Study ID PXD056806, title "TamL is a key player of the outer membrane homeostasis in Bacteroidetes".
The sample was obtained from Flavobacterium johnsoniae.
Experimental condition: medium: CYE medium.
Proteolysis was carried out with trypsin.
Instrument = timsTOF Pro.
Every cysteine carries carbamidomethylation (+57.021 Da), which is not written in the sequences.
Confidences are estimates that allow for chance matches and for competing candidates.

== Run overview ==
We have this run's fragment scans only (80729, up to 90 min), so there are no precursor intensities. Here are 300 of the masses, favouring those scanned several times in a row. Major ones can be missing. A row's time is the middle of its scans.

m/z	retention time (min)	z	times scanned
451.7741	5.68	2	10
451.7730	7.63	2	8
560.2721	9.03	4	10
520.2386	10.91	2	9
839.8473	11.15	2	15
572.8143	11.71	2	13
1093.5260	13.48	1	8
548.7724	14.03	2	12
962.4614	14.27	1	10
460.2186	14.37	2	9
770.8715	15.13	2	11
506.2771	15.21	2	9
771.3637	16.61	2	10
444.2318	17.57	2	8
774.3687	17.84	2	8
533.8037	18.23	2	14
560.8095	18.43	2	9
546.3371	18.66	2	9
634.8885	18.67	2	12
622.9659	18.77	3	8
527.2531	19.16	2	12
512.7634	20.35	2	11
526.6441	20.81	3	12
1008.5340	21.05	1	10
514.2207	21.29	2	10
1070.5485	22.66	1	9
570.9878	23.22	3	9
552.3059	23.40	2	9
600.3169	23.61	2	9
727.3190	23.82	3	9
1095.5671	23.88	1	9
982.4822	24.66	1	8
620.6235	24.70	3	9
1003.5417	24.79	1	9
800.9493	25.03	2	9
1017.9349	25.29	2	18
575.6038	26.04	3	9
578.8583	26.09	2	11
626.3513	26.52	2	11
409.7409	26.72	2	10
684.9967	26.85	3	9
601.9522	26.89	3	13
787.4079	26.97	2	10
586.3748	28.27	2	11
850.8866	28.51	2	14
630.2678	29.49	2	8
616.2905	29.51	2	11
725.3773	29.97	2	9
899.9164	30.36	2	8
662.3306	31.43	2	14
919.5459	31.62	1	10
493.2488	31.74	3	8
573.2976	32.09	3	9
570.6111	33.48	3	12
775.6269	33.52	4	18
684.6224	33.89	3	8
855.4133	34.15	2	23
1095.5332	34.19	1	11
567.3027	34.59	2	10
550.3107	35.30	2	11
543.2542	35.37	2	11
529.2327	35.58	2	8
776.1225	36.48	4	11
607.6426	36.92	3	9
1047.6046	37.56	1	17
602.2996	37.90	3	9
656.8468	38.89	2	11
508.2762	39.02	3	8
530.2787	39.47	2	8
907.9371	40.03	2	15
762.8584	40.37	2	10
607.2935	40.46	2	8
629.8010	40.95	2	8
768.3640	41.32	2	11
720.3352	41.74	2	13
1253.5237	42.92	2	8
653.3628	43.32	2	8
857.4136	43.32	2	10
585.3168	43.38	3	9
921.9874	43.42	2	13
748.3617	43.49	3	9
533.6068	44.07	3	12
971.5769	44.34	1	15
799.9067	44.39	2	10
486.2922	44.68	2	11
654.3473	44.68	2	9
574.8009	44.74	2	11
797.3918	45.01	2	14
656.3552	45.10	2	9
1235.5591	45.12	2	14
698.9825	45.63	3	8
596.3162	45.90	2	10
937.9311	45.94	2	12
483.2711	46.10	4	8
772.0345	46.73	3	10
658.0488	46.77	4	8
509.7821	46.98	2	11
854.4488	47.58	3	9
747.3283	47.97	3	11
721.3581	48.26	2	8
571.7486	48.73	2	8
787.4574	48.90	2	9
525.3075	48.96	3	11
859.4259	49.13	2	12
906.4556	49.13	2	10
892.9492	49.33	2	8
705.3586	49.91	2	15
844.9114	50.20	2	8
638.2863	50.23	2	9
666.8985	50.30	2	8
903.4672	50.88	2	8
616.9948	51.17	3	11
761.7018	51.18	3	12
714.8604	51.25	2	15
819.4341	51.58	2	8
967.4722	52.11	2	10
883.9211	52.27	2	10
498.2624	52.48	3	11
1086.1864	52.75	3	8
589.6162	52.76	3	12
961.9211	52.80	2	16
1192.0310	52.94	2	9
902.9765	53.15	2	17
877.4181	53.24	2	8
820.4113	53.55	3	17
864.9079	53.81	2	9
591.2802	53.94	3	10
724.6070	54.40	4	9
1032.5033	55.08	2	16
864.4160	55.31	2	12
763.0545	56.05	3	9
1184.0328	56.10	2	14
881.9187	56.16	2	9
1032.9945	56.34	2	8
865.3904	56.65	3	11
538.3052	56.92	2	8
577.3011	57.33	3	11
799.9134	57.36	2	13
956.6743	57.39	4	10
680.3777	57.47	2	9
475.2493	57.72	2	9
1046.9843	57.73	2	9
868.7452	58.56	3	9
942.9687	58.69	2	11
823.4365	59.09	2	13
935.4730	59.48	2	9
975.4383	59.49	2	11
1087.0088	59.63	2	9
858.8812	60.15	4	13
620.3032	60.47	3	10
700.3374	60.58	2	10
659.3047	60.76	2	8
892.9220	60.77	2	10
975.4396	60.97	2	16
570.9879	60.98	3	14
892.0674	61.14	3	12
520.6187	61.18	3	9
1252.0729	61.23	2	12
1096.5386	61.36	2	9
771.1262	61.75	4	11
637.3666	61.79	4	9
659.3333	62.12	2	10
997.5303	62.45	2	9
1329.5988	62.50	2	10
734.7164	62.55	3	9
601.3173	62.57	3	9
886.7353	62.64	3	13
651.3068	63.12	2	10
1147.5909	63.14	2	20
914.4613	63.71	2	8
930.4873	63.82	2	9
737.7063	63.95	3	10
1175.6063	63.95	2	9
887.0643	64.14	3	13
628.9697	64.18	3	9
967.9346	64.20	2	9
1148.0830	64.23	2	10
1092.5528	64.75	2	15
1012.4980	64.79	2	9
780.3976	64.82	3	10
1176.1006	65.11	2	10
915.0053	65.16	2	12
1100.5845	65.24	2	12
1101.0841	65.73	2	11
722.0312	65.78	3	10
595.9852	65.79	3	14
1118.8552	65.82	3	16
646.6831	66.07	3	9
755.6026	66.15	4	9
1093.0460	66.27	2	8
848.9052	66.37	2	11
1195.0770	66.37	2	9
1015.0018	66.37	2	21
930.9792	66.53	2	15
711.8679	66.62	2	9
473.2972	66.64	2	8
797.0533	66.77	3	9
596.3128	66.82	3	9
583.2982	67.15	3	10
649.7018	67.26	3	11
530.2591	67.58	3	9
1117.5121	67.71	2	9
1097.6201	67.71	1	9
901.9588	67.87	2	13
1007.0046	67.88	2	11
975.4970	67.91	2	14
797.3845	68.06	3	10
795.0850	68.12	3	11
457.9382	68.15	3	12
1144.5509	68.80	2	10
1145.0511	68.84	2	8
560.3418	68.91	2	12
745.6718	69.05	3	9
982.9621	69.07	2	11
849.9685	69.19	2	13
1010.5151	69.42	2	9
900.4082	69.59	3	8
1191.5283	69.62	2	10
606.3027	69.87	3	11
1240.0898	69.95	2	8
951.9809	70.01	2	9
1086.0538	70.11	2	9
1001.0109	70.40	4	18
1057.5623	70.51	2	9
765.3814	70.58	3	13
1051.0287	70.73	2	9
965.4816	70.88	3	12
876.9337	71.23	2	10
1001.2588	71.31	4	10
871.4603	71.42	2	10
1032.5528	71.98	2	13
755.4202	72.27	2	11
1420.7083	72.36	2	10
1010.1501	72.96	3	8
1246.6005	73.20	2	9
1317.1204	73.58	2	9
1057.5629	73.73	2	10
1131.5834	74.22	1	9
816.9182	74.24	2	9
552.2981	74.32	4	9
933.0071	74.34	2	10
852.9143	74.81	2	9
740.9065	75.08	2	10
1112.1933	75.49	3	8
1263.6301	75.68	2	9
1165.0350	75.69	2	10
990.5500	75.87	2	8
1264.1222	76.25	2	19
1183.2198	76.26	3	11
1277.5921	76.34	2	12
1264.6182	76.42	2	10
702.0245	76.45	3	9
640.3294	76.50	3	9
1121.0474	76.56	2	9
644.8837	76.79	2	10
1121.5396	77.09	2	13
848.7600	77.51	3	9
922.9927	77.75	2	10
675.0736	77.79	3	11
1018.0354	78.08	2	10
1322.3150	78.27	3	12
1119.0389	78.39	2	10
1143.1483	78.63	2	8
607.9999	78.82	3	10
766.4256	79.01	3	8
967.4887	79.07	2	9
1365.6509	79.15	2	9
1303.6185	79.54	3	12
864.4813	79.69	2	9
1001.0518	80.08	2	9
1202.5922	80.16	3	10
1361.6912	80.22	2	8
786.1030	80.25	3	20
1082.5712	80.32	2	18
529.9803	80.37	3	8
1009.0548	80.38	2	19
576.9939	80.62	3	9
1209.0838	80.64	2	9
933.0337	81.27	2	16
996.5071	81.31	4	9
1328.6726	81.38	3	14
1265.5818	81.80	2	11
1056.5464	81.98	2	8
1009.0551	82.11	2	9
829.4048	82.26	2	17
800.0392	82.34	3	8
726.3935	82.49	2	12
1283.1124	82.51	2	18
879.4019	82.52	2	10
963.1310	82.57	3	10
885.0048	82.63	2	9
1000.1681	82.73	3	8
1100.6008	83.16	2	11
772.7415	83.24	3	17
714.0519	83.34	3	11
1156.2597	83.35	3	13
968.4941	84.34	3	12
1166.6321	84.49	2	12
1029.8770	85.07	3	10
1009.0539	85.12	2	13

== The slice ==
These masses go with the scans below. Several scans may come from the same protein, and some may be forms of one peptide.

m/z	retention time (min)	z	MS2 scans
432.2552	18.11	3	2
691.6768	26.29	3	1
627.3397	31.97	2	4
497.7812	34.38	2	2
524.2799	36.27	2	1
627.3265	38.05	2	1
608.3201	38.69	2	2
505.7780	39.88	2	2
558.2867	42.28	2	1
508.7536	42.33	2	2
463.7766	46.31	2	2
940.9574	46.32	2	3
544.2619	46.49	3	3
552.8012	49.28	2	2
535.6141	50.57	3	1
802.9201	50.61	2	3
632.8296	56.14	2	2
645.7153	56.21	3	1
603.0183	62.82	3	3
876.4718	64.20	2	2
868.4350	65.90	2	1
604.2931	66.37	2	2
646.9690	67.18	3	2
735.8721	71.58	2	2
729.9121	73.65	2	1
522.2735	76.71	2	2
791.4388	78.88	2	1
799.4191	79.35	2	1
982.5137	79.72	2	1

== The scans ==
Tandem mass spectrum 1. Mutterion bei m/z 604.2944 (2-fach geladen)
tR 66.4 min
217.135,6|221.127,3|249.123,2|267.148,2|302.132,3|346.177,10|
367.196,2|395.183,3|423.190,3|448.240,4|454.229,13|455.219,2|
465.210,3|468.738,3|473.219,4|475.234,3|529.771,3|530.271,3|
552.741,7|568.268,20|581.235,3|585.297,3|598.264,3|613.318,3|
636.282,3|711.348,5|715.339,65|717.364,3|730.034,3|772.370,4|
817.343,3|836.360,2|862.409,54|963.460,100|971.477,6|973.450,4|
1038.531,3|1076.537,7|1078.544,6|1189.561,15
Fragment matches:
y3 367.196
y4 454.229
y5 568.268
y6 715.339
y7 862.409
y8 963.460
y9 1076.537
b3 346.177
y7-NH3++ 423.190
y8-H2O++ 473.219
y9-H2O++ 529.771
y9-NH3++ 530.271
b4-H2O 475.234
a2 217.135
internal-TF-CO 221.127
internal-TF 249.123
Interpretation: MLTFFNSGYK
Match confidence: confident
From: Outer membrane lipoprotein-sorting protein (SAMN05444388_106153, A0A1M5Q2X5)

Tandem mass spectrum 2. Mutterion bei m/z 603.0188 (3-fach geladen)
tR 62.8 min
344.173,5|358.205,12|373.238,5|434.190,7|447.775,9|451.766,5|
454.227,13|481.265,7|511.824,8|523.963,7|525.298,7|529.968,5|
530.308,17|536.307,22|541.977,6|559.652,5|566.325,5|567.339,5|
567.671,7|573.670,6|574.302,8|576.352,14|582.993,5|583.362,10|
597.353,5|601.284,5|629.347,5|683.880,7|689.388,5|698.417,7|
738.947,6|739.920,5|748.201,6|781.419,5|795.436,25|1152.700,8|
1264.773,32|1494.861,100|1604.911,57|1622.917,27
Fragment matches:
y3 358.205
y5 583.362
y9++ 511.824
y10++ 576.352
y11 1264.773
y13 1494.861
y14 1622.917
y5-NH3 566.325
y10-H2O++ 567.339
y14-H2O 1604.911
prec-NH3+++ 597.353
Interpretation: ALQTELEGLLRPKPNK
Match confidence: probable
From: Surface antigen (D15) (Fjoh_1900, A5FIP1)

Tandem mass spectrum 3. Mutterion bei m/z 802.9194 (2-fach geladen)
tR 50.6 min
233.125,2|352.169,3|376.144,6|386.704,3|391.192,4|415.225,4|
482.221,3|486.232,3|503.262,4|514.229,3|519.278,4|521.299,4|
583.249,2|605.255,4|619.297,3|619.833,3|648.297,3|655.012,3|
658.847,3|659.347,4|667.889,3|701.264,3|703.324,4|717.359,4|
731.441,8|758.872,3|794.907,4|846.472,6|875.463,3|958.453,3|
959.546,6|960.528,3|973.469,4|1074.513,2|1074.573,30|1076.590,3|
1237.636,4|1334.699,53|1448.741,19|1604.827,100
Fragment matches:
y3 391.192
y6 731.441
y7 846.472
y8 959.546
y9 1074.573
y10 1237.636
y11 1334.699
y12 1448.741
b9 973.469
y7-NH3++ 415.225
y11-H2O++ 658.847
y11-NH3++ 659.347
b5-NH3 514.229
prec 1604.827
Interpretation: VGNPYDLDVIKSER
Match confidence: confident
From: Surface antigen (D15) (Fjoh_1900, A5FIP1)

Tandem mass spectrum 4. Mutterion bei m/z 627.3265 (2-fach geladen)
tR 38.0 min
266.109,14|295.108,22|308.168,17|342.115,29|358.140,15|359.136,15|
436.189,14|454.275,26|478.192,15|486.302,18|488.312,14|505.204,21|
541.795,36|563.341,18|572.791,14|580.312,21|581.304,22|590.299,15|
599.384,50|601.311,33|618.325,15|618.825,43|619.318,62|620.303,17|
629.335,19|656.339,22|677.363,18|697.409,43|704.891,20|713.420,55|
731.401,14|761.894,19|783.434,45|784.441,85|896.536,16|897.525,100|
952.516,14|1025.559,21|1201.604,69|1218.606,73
Fragment matches:
y4 454.275
y7 783.434
y9 1025.559
y10++ 541.795
b4 358.140
y11-NH3++ 590.299
prec-H2O++ 618.325
Interpretation: GNGELSEIHIGK
Match confidence: probable
From: Gliding motility protein GldG (gldG, Q93LN0)

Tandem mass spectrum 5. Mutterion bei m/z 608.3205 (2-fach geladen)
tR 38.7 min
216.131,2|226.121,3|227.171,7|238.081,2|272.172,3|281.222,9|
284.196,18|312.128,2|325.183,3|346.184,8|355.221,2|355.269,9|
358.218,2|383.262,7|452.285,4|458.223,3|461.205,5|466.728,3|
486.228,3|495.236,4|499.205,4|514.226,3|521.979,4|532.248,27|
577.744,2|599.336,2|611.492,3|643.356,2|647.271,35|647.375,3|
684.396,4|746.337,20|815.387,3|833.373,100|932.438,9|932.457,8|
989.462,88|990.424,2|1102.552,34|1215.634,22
Fragment matches: none made
Interpretation: no peptide assigned

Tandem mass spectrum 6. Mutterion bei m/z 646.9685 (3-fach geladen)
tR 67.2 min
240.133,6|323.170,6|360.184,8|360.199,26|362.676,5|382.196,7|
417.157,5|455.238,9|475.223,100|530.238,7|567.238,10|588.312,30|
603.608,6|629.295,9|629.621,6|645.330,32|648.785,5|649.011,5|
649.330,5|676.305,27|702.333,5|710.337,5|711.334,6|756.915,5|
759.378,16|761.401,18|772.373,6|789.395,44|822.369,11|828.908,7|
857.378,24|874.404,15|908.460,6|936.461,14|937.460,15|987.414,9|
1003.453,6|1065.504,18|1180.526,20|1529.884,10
Fragment matches:
y3 360.199
y4 475.223
y5 588.312
y6 645.330
y6++ 323.170
y7 759.378
y8 874.404
y9 1003.453
b5 676.305
b6 789.395
b7 936.461
b8 1065.504
b9 1180.526
y8-NH3 857.378
y10-NH3++ 567.238
a6 761.401
a7 908.460
b7 13C 937.460
Interpretation: IFHYDIFEDNGIDGQR
Match confidence: confident
From: Ribonuclease 3 (rnc, A0A1M6Q2R7)

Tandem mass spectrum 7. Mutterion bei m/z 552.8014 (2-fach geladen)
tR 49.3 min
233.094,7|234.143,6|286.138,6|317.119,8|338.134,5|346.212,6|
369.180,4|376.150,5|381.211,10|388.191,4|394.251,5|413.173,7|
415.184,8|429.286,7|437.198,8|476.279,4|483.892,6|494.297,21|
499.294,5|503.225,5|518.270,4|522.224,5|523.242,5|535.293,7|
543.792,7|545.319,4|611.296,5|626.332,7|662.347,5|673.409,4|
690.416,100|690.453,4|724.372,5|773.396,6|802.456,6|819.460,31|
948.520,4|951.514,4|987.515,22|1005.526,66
Fragment matches:
y2 234.143
y3 381.211
y4 494.297
y6 690.416
y7 819.460
y8 948.520
y9 1005.526
b3 286.138
b4 415.184
b6 611.296
y4-H2O 476.279
y9-H2O 987.515
prec-H2O++ 543.792
Interpretation: VGEEPVLFSK
Match confidence: confident
From: Surface antigen (D15) (Fjoh_1900, A5FIP1)

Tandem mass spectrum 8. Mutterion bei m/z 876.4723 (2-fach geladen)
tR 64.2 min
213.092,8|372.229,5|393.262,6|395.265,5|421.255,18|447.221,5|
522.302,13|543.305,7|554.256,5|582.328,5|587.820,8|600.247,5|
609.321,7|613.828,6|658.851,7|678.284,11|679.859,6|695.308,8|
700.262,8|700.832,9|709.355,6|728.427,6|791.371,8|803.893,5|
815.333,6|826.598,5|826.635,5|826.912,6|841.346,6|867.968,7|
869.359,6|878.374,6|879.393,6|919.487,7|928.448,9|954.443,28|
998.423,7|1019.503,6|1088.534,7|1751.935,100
Fragment matches:
y5 543.305
b4 421.255
b5 522.302
b9 928.448
a4 393.262
prec-NH3++ 867.968
prec 1751.935
Interpretation: GIHLTSTMSPAIALDPK
Match confidence: probable
From: Large ribosomal subunit protein uL1 (rplA, A5FIJ0)

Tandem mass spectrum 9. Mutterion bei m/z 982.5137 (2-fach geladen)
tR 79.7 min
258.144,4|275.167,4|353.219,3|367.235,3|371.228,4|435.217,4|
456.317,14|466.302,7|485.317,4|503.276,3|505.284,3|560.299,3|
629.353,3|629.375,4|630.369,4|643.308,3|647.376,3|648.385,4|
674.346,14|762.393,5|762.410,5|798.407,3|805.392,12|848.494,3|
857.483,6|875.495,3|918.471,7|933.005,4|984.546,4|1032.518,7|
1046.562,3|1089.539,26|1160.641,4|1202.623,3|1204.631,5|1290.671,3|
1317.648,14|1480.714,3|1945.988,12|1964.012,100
Fragment matches:
y2 275.167
y4 503.276
y5 560.299
y6 674.346
y7 805.392
y8 918.471
y9 1032.518
y10 1089.539
y11 1202.623
y12 1317.648
y13 1480.714
b4 371.228
b6 647.376
b7 762.410
b8 875.495
b10 1046.562
b12 1290.671
y2-NH3 258.144
b4-H2O 353.219
b5-H2O 466.302
b6-H2O 629.375
b8-H2O 857.483
prec 1964.012
Interpretation: VGLTLYDLGNIMNGDIQK
Match confidence: confident
From: Peptide chain release factor 1 (prfA, A5FHI8)

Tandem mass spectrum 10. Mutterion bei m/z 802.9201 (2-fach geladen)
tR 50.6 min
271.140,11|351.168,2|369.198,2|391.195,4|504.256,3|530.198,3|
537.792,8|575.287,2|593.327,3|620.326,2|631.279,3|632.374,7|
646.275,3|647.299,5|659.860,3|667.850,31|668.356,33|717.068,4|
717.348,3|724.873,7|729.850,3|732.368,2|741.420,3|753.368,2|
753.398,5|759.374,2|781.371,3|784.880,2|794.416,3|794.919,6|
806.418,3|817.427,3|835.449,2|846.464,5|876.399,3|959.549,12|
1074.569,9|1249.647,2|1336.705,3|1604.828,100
Same precursor as scan 3 and at about the same time. Shared peaks include that scan's y3, y7, y8 and y9.
Fragment matches:
y3 391.195
y5 632.374
y7 846.464
y8 959.549
y9 1074.569
y9++ 537.792
y11++ 667.850
y12++ 724.873
b3 271.140
b6 646.275
b7 759.374
b4-NH3 351.168
prec-NH3++ 794.416
prec 1604.828
y11++ 13C 668.356
Interpretation: VGNPYDLDVIKSER
Match confidence: confident
From: Surface antigen (D15) (Fjoh_1900, A5FIP1)

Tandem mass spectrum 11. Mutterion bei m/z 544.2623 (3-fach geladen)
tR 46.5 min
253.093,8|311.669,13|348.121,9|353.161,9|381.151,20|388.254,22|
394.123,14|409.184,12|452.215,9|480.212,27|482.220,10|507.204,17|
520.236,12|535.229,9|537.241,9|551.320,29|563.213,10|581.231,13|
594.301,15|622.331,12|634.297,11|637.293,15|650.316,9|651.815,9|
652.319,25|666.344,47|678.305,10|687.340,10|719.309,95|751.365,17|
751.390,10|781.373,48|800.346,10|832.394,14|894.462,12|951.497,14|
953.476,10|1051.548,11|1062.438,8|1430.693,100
Fragment matches:
y3 388.254
y4 551.320
y5 666.344
y6 781.373
y7 894.462
y8 951.497
y10++ 594.301
y11++ 651.815
y12++ 687.340
y13 1430.693
y14++ 751.365
b6 581.231
b6-H2O 563.213
b8-H2O 719.309
b9-H2O 832.394
b11-H2O 1062.438
internal-DH 253.093
internal-GADH 381.151
internal-DDY 394.123
internal-DHVG 409.184
Interpretation: EAGADHVGLDDYLQK
Match confidence: confident
From: Large ribosomal subunit protein uL1 (rplA, A5FIJ0)

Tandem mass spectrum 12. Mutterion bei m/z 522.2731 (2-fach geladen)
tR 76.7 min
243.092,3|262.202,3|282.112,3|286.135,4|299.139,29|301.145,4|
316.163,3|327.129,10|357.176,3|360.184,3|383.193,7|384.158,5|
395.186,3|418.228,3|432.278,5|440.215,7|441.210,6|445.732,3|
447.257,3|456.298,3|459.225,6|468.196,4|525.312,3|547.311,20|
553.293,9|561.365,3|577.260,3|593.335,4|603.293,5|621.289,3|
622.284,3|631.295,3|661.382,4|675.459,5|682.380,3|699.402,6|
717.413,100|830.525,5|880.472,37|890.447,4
Fragment matches:
y7 717.413
b3 327.129
b4 384.158
y7-H2O 699.402
a3 299.139
Interpretation: DPNGTLDALK
Match confidence: possible
From: Gliding motility protein GldG (gldG, Q93LN0), if the peptide is right

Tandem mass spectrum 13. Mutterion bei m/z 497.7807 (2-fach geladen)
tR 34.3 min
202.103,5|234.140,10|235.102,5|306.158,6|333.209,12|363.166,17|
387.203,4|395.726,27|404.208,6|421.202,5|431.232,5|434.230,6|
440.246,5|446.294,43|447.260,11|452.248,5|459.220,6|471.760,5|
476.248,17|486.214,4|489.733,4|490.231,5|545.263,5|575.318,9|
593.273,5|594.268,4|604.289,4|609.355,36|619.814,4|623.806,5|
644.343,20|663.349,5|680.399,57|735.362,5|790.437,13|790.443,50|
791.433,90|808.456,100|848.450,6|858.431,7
Fragment matches: none made
Interpretation: none found

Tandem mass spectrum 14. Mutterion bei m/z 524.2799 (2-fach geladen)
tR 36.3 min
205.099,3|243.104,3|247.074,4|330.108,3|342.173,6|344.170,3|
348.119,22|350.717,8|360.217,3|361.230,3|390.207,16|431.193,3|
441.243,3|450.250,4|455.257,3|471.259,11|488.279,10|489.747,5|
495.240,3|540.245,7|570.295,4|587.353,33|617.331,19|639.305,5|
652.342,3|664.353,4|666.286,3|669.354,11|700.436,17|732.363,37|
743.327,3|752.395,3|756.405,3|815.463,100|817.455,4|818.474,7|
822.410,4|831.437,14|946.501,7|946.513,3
Fragment matches:
y4 488.279
y5 587.353
y6 700.436
y6++ 350.717
y7 815.463
y8 946.501
b3 348.119
y4-NH3 471.259
b3-H2O 330.108
a2 205.099
internal-MD 247.074
internal-VQNV 441.243
Interpretation: TMDIVQNVK
Match confidence: confident
From: Outer membrane lipoprotein-sorting protein (SAMN05444388_106153, A0A1M5Q2X5)

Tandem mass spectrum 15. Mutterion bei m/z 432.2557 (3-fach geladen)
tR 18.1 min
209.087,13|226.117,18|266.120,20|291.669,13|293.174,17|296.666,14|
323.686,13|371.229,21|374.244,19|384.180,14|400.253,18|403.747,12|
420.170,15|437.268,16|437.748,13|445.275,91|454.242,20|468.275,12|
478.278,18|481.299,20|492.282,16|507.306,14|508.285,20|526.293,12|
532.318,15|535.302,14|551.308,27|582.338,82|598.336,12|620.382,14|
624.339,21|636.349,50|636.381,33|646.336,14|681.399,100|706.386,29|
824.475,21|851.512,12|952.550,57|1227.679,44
Fragment matches:
y4 374.244
y5 445.275
y6 582.338
y6++ 291.669
y7 681.399
y9 851.512
y10 952.550
y12++ 598.336
y10-NH3++ 468.275
y11-NH3++ 532.318
internal-TGIV 371.229
internal-KTGI 400.253
Interpretation: VDKTGIVHAGIGK
Match confidence: confident
From: Large ribosomal subunit protein uL1 (rplA, A5FIJ0)

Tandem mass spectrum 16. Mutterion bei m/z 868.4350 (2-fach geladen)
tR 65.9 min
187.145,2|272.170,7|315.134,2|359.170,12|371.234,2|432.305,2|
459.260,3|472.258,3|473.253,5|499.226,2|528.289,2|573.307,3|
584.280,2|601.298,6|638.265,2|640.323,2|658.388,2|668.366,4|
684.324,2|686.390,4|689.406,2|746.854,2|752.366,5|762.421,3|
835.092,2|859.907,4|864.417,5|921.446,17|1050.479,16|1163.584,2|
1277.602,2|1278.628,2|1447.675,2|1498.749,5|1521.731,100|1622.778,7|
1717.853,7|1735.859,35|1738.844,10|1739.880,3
Fragment matches:
y2 272.170
y3 371.234
y7 864.417
y8 921.446
y9 1050.479
y10 1163.584
y11 1277.602
y13 1521.731
y14 1622.778
b4 459.260
b5 573.307
b6 686.390
y13-H2O++ 752.366
b6-H2O 668.366
b13-NH3 1447.675
a2 187.145
a6 658.388
prec-NH3++ 859.907
prec 1735.859
internal-PFN 359.170
internal-PFNI 472.258
internal-PFNIE 601.298
Interpretation: ITPFNIEGNSEYVPR
Match confidence: confident
From: Surface antigen (D15) (Fjoh_1900, A5FIP1)

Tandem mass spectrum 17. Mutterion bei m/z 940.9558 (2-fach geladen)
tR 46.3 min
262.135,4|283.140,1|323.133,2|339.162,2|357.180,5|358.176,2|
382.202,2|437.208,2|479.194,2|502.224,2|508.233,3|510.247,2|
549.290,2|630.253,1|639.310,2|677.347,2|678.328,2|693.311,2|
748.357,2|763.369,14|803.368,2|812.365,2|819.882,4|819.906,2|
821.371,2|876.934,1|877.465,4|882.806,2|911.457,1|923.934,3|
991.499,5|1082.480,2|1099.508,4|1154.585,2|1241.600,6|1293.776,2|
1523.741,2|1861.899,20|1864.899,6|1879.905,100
Fragment matches: none made
Interpretation: unassigned
Seems to contain ions of: QLDPANSYNLSQTSVDK/2 at m/z 940.45, with b3 357.180, y5 549.290, b6 639.310, y6 677.347, y8 877.465, y9 991.499, y11 1241.600, y14 1523.741

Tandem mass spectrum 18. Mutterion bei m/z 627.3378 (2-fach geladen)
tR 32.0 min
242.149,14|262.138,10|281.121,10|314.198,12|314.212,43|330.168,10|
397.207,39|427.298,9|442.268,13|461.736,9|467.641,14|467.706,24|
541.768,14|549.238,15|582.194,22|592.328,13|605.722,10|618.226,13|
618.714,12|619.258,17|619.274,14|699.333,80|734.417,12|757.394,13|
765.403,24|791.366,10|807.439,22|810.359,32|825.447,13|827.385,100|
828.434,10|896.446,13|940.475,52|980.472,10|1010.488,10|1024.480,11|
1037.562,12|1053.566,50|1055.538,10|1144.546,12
Fragment matches:
y3 397.207
y6 699.333
y7 827.385
y8 940.475
y9 1053.566
b3 314.212
b4 427.298
y7-NH3 810.359
y8-H2O++ 461.736
internal-LQ 242.149
internal-LLQS 442.268
Interpretation: TVLLQSSQYSK
Match confidence: confident
From: Gliding motility protein GldG (gldG, Q93LN0)

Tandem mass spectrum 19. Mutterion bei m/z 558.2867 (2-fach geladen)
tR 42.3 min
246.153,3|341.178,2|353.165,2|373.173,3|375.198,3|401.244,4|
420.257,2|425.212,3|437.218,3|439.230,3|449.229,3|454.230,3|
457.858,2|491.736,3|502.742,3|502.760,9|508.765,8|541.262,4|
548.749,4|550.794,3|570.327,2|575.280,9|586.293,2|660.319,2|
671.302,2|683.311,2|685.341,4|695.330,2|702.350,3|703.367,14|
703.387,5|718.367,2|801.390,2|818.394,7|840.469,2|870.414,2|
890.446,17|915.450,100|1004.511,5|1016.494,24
Fragment matches:
y2 246.153
y3 375.198
y5 575.280
y6 703.367
y7 818.394
y8 915.450
y9 1016.494
b8 870.414
y8-H2O++ 449.229
internal-PDK 341.178
internal-PDKEA 541.262
Interpretation: VTPDKEAEAR
Match confidence: confident
From: Large ribosomal subunit protein uL1 (rplA, A5FIJ0)

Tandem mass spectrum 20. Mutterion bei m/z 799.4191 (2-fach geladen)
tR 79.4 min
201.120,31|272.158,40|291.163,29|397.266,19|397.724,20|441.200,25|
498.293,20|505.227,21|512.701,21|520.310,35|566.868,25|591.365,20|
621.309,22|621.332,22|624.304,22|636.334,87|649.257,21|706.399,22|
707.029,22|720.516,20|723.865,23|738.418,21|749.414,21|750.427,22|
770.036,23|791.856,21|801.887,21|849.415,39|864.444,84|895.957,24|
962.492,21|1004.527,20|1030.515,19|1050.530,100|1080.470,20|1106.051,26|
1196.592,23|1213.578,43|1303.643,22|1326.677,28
Fragment matches:
y3 291.163
y6 636.334
y7 749.414
y8 864.444
y9 1050.530
y10 1213.578
y11 1326.677
b3 272.158
b7 849.415
b8 962.492
Interpretation: TGILYWDIPFTSGK
Match confidence: confident
From: Candidate beta-glycosidase Glycoside hydrolase family 2 (Fjoh_3111, A5FF86)

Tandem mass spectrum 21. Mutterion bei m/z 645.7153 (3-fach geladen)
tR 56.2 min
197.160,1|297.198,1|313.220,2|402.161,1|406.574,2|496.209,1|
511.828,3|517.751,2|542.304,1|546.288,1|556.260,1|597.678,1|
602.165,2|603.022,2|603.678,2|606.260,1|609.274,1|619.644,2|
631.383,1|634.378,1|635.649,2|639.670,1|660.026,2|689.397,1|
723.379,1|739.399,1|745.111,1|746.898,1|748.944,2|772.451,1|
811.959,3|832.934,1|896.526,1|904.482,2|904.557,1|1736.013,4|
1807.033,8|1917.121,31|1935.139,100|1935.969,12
Fragment matches:
y9++ 511.828
y14++ 811.959
y15 1736.013
y16 1807.033
b3 313.220
b10++ 542.304
prec 1935.139
Interpretation: KALQTELEGLLRPKPNK
Match confidence: probable
From: Surface antigen (D15) (Fjoh_1900, A5FIP1)

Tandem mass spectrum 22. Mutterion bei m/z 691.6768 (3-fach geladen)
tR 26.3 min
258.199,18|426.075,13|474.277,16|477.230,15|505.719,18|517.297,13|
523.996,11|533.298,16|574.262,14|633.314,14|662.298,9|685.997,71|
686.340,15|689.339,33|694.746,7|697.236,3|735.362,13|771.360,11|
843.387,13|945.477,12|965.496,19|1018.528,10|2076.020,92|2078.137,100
Fragment matches:
y5 517.297
y7 689.339
b5 574.262
b9++ 505.719
b15++ 843.387
prec-NH3+++ 685.997
Interpretation: NAMKESHPDKFVGDEAGLK
Match confidence: probable
From: DnaJ domain-containing protein (SAMN05444388_10799, A0A1M6YBL3)

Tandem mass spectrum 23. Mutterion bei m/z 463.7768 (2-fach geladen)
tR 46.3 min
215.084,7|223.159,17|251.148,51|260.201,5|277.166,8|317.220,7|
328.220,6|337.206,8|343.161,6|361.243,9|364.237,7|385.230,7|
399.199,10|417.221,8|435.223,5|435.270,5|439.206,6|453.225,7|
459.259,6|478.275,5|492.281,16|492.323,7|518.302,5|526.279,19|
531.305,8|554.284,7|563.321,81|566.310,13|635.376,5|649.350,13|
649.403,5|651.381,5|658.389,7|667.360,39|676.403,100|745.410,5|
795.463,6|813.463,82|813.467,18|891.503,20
Fragment matches:
y2 260.201
y3 361.243
y4 492.281
y5 563.321
y6 676.403
y7 813.467
b2 251.148
b3 364.237
b4 435.270
b5 566.310
b6 667.360
y6-H2O 658.389
y7-H2O 795.463
b6-H2O 649.350
a2 223.159
internal-HLAM 453.225
Interpretation: LHLAMTLK
Match confidence: confident
From: Energy-dependent translational throttle protein EttA (ettA, A0A1M5SNN9)

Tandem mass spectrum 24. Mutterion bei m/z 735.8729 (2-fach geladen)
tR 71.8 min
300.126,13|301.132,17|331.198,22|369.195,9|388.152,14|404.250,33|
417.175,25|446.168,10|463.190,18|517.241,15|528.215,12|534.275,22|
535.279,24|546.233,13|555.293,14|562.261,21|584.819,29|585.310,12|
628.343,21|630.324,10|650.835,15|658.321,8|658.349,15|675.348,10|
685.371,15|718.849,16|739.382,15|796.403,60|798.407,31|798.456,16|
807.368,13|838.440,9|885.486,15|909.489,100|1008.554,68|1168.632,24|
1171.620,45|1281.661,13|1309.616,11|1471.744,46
Fragment matches:
y4 404.250
y7 796.403
y8 909.489
y9 1008.554
y10 1171.620
b3 300.126
b4 463.190
b5 562.261
b6 675.348
y11-H2O 1281.661
b4-NH3 446.168
b6-NH3 658.321
Interpretation: GNQYVLNFMGVTK
Match confidence: probable
From: Outer membrane lipoprotein-sorting protein (SAMN05444388_106153, A0A1M5Q2X5)

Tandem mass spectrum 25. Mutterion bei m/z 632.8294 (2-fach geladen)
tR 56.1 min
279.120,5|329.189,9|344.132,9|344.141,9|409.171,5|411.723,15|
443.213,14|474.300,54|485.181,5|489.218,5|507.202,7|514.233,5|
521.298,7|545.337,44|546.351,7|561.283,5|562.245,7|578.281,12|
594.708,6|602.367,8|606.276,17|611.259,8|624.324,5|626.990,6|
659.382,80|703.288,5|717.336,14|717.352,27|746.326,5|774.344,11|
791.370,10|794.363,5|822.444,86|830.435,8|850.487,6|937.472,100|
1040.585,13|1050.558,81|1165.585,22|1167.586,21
Fragment matches:
y4 474.300
y5 545.337
y6 659.382
y7 822.444
y7++ 411.723
y8 937.472
y9 1050.558
y10 1165.585
b4 443.213
b5 606.276
b6-NH3 703.288
a5 578.281
Interpretation: VDLDYNASVLR
Match confidence: confident
From: Surface antigen (D15) (Fjoh_1900, A5FIP1)

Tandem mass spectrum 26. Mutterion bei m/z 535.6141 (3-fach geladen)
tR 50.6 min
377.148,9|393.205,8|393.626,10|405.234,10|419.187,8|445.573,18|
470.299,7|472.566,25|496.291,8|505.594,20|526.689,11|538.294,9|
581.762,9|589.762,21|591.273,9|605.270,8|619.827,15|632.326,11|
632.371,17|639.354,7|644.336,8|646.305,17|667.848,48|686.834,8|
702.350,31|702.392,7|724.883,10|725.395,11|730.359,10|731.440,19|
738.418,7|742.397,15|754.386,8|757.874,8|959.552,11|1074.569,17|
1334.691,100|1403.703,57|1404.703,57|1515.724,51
Same neutral mass as scan 3, in a different charge state and at about the same time. Shared peaks include scan 3's y6, y8, y9 and y11.
Fragment matches:
y5 632.371
y6 731.440
y8 959.552
y9 1074.569
y11 1334.691
y11++ 667.848
Interpretation: VGNPYDLDVIKSER
Match confidence: probable
From: Surface antigen (D15) (Fjoh_1900, A5FIP1)

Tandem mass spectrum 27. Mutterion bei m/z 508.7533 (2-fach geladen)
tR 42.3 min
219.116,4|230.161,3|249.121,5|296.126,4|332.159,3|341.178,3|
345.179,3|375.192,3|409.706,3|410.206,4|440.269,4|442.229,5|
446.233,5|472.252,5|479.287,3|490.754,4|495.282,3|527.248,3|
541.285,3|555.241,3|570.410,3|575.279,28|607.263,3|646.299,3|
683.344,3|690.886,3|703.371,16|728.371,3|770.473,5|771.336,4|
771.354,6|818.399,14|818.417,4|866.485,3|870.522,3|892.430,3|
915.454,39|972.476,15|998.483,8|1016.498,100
Relative to scan 19, the neutral mass is about 99.07 Da lighter. Recurring here: that scan's y3, y5, y6, y7 and y8. Moved by the same mass: scan 19's b8 to 771.354 (b7 here).
Fragment matches:
y3 375.192
y4 446.233
y5 575.279
y6 703.371
y7 818.399
y7++ 409.706
y8 915.454
b4 442.229
b7 771.354
b3-H2O 296.126
prec 1016.498
Interpretation: TPDKEAEAR
Match confidence: confident
From: Large ribosomal subunit protein uL1 (rplA, A5FIJ0)

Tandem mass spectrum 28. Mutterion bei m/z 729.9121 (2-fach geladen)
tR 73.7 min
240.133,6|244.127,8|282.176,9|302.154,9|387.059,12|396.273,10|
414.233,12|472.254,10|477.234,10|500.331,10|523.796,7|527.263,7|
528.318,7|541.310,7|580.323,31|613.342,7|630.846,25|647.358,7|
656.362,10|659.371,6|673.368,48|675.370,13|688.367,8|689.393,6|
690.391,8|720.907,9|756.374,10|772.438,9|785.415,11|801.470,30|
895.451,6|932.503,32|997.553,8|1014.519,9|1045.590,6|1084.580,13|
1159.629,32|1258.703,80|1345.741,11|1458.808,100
Fragment matches:
y5 541.310
y6 688.367
y7 801.470
y8 932.503
y9 1045.590
y11 1159.629
y11++ 580.323
y12 1258.703
y13 1345.741
y13++ 673.368
b5 414.233
b12++ 613.342
y10-H2O 1084.580
b3-H2O 282.176
prec-H2O++ 720.907
prec 1458.808
internal-SVG 244.127
internal-GLM 302.154
Interpretation: ISVGGLMLFHGISK
Match confidence: confident
From: Putative oxidoreductase (SAMN05444388_104277, A0A1M5MS81)

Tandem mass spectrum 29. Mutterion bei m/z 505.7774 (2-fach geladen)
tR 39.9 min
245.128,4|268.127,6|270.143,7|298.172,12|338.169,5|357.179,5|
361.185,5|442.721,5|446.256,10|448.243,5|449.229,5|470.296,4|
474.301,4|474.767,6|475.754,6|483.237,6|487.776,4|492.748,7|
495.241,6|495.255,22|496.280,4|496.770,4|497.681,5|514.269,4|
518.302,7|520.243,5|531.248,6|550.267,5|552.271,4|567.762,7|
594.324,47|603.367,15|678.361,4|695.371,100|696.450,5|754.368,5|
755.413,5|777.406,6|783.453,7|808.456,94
Fragment matches:
y4 495.255
y5 594.324
y6 695.371
y7 808.456
y8-H2O++ 446.256
b3-H2O 298.172
prec-H2O++ 496.770
Interpretation: TTLTVNSFK
Match confidence: confident
From: Outer membrane lipoprotein-sorting protein (SAMN05444388_106153, A0A1M5Q2X5)

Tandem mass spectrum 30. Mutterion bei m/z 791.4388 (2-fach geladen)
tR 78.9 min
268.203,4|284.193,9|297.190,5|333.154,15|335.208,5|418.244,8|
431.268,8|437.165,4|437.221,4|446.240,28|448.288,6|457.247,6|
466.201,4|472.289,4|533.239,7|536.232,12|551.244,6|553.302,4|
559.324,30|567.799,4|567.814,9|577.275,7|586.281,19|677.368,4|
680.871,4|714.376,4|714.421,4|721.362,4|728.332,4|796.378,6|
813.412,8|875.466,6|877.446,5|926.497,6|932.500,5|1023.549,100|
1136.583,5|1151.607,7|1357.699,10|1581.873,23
Fragment matches:
y3 457.247
y4 586.281
y6 813.412
y7 926.497
y8 1023.549
y9 1151.607
b3 284.193
b4 431.268
b5 559.324
y6-NH3 796.378
y9-NH3++ 567.799
prec 1581.873
internal-GFQ 333.154
internal-LGFQ 446.240
internal-PINIEF 714.376
Interpretation: ILGFQPINIEFYK
Match confidence: confident
From: Ribonuclease 3 (rnc, A0A1M6Q2R7)

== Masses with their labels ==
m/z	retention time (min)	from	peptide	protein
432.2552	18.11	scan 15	VDKTGIVHAGIGK	rplA
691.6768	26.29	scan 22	NAMKESHPDKFVGDEAGLK	DnaJ domain-containing protein (A0A1M6YBL3)
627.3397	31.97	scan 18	TVLLQSSQYSK	gldG
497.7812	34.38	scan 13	not assigned	-
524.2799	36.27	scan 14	TMDIVQNVK	Outer membrane lipoprotein-sorting protein (A0A1M5Q2X5)
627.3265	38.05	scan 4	GNGELSEIHIGK	gldG
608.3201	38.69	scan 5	not assigned	-
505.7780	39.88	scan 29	TTLTVNSFK	Outer membrane lipoprotein-sorting protein (A0A1M5Q2X5)
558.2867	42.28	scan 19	VTPDKEAEAR	rplA
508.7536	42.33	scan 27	TPDKEAEAR	rplA
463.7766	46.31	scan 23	LHLAMTLK	ettA
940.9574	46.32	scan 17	not assigned	-
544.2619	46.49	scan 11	EAGADHVGLDDYLQK	rplA
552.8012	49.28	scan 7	VGEEPVLFSK	Surface antigen (D15) (A5FIP1)
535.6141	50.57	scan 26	VGNPYDLDVIKSER	Surface antigen (D15) (A5FIP1)
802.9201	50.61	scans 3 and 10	VGNPYDLDVIKSER	Surface antigen (D15) (A5FIP1)
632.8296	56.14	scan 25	VDLDYNASVLR	Surface antigen (D15) (A5FIP1)
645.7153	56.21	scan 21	KALQTELEGLLRPKPNK	Surface antigen (D15) (A5FIP1)
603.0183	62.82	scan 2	ALQTELEGLLRPKPNK	Surface antigen (D15) (A5FIP1)
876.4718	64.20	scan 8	GIHLTSTMSPAIALDPK	rplA
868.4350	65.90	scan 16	ITPFNIEGNSEYVPR	Surface antigen (D15) (A5FIP1)
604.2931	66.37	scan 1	MLTFFNSGYK	Outer membrane lipoprotein-sorting protein (A0A1M5Q2X5)
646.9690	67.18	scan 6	IFHYDIFEDNGIDGQR	rnc
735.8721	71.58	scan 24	GNQYVLNFMGVTK	Outer membrane lipoprotein-sorting protein (A0A1M5Q2X5)
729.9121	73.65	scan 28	ISVGGLMLFHGISK	Putative oxidoreductase (A0A1M5MS81)
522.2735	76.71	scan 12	DPNGTLDALK (uncertain)	gldG, if the peptide is right
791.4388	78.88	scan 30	ILGFQPINIEFYK	rnc
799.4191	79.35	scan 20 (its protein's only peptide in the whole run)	TGILYWDIPFTSGK	Candidate beta-glycosidase Glycoside hydrolase family 2 (A5FF86) (rests on one peptide)
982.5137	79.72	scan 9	VGLTLYDLGNIMNGDIQK	prfA

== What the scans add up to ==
- Scans 1, 14, 24 and 29: 4 peptides of Outer membrane lipoprotein-sorting protein (SAMN05444388_106153, A0A1M5Q2X5). These scans cover residues 85-97, 132-141, 143-151 and 196-204 of its 230 residues.
- Scans 2, 3, 7, 10, 16, 21, 25 and 26: 6 peptides of Surface antigen (D15) (Fjoh_1900, A5FIP1). These scans cover residues 58-74, 106-126, 191-204 and 431-445 of its 772 residues.
- Scans 4 and 18: 2 peptides of Gliding motility protein GldG (gldG, Q93LN0). These scans cover residues 198-209 and 383-393 of its 561 residues. Scan 12 may belong here too.
- Scans 6 and 30: 2 peptides of Ribonuclease 3 (rnc, A0A1M6Q2R7). These scans cover residues 26-38 and 188-203 of its 246 residues.
- Scans 8, 11, 15, 19 and 27: 5 peptides of Large ribosomal subunit protein uL1 (rplA, A5FIJ0). These scans cover residues 79-103, 165-177 and 211-227 of its 229 residues.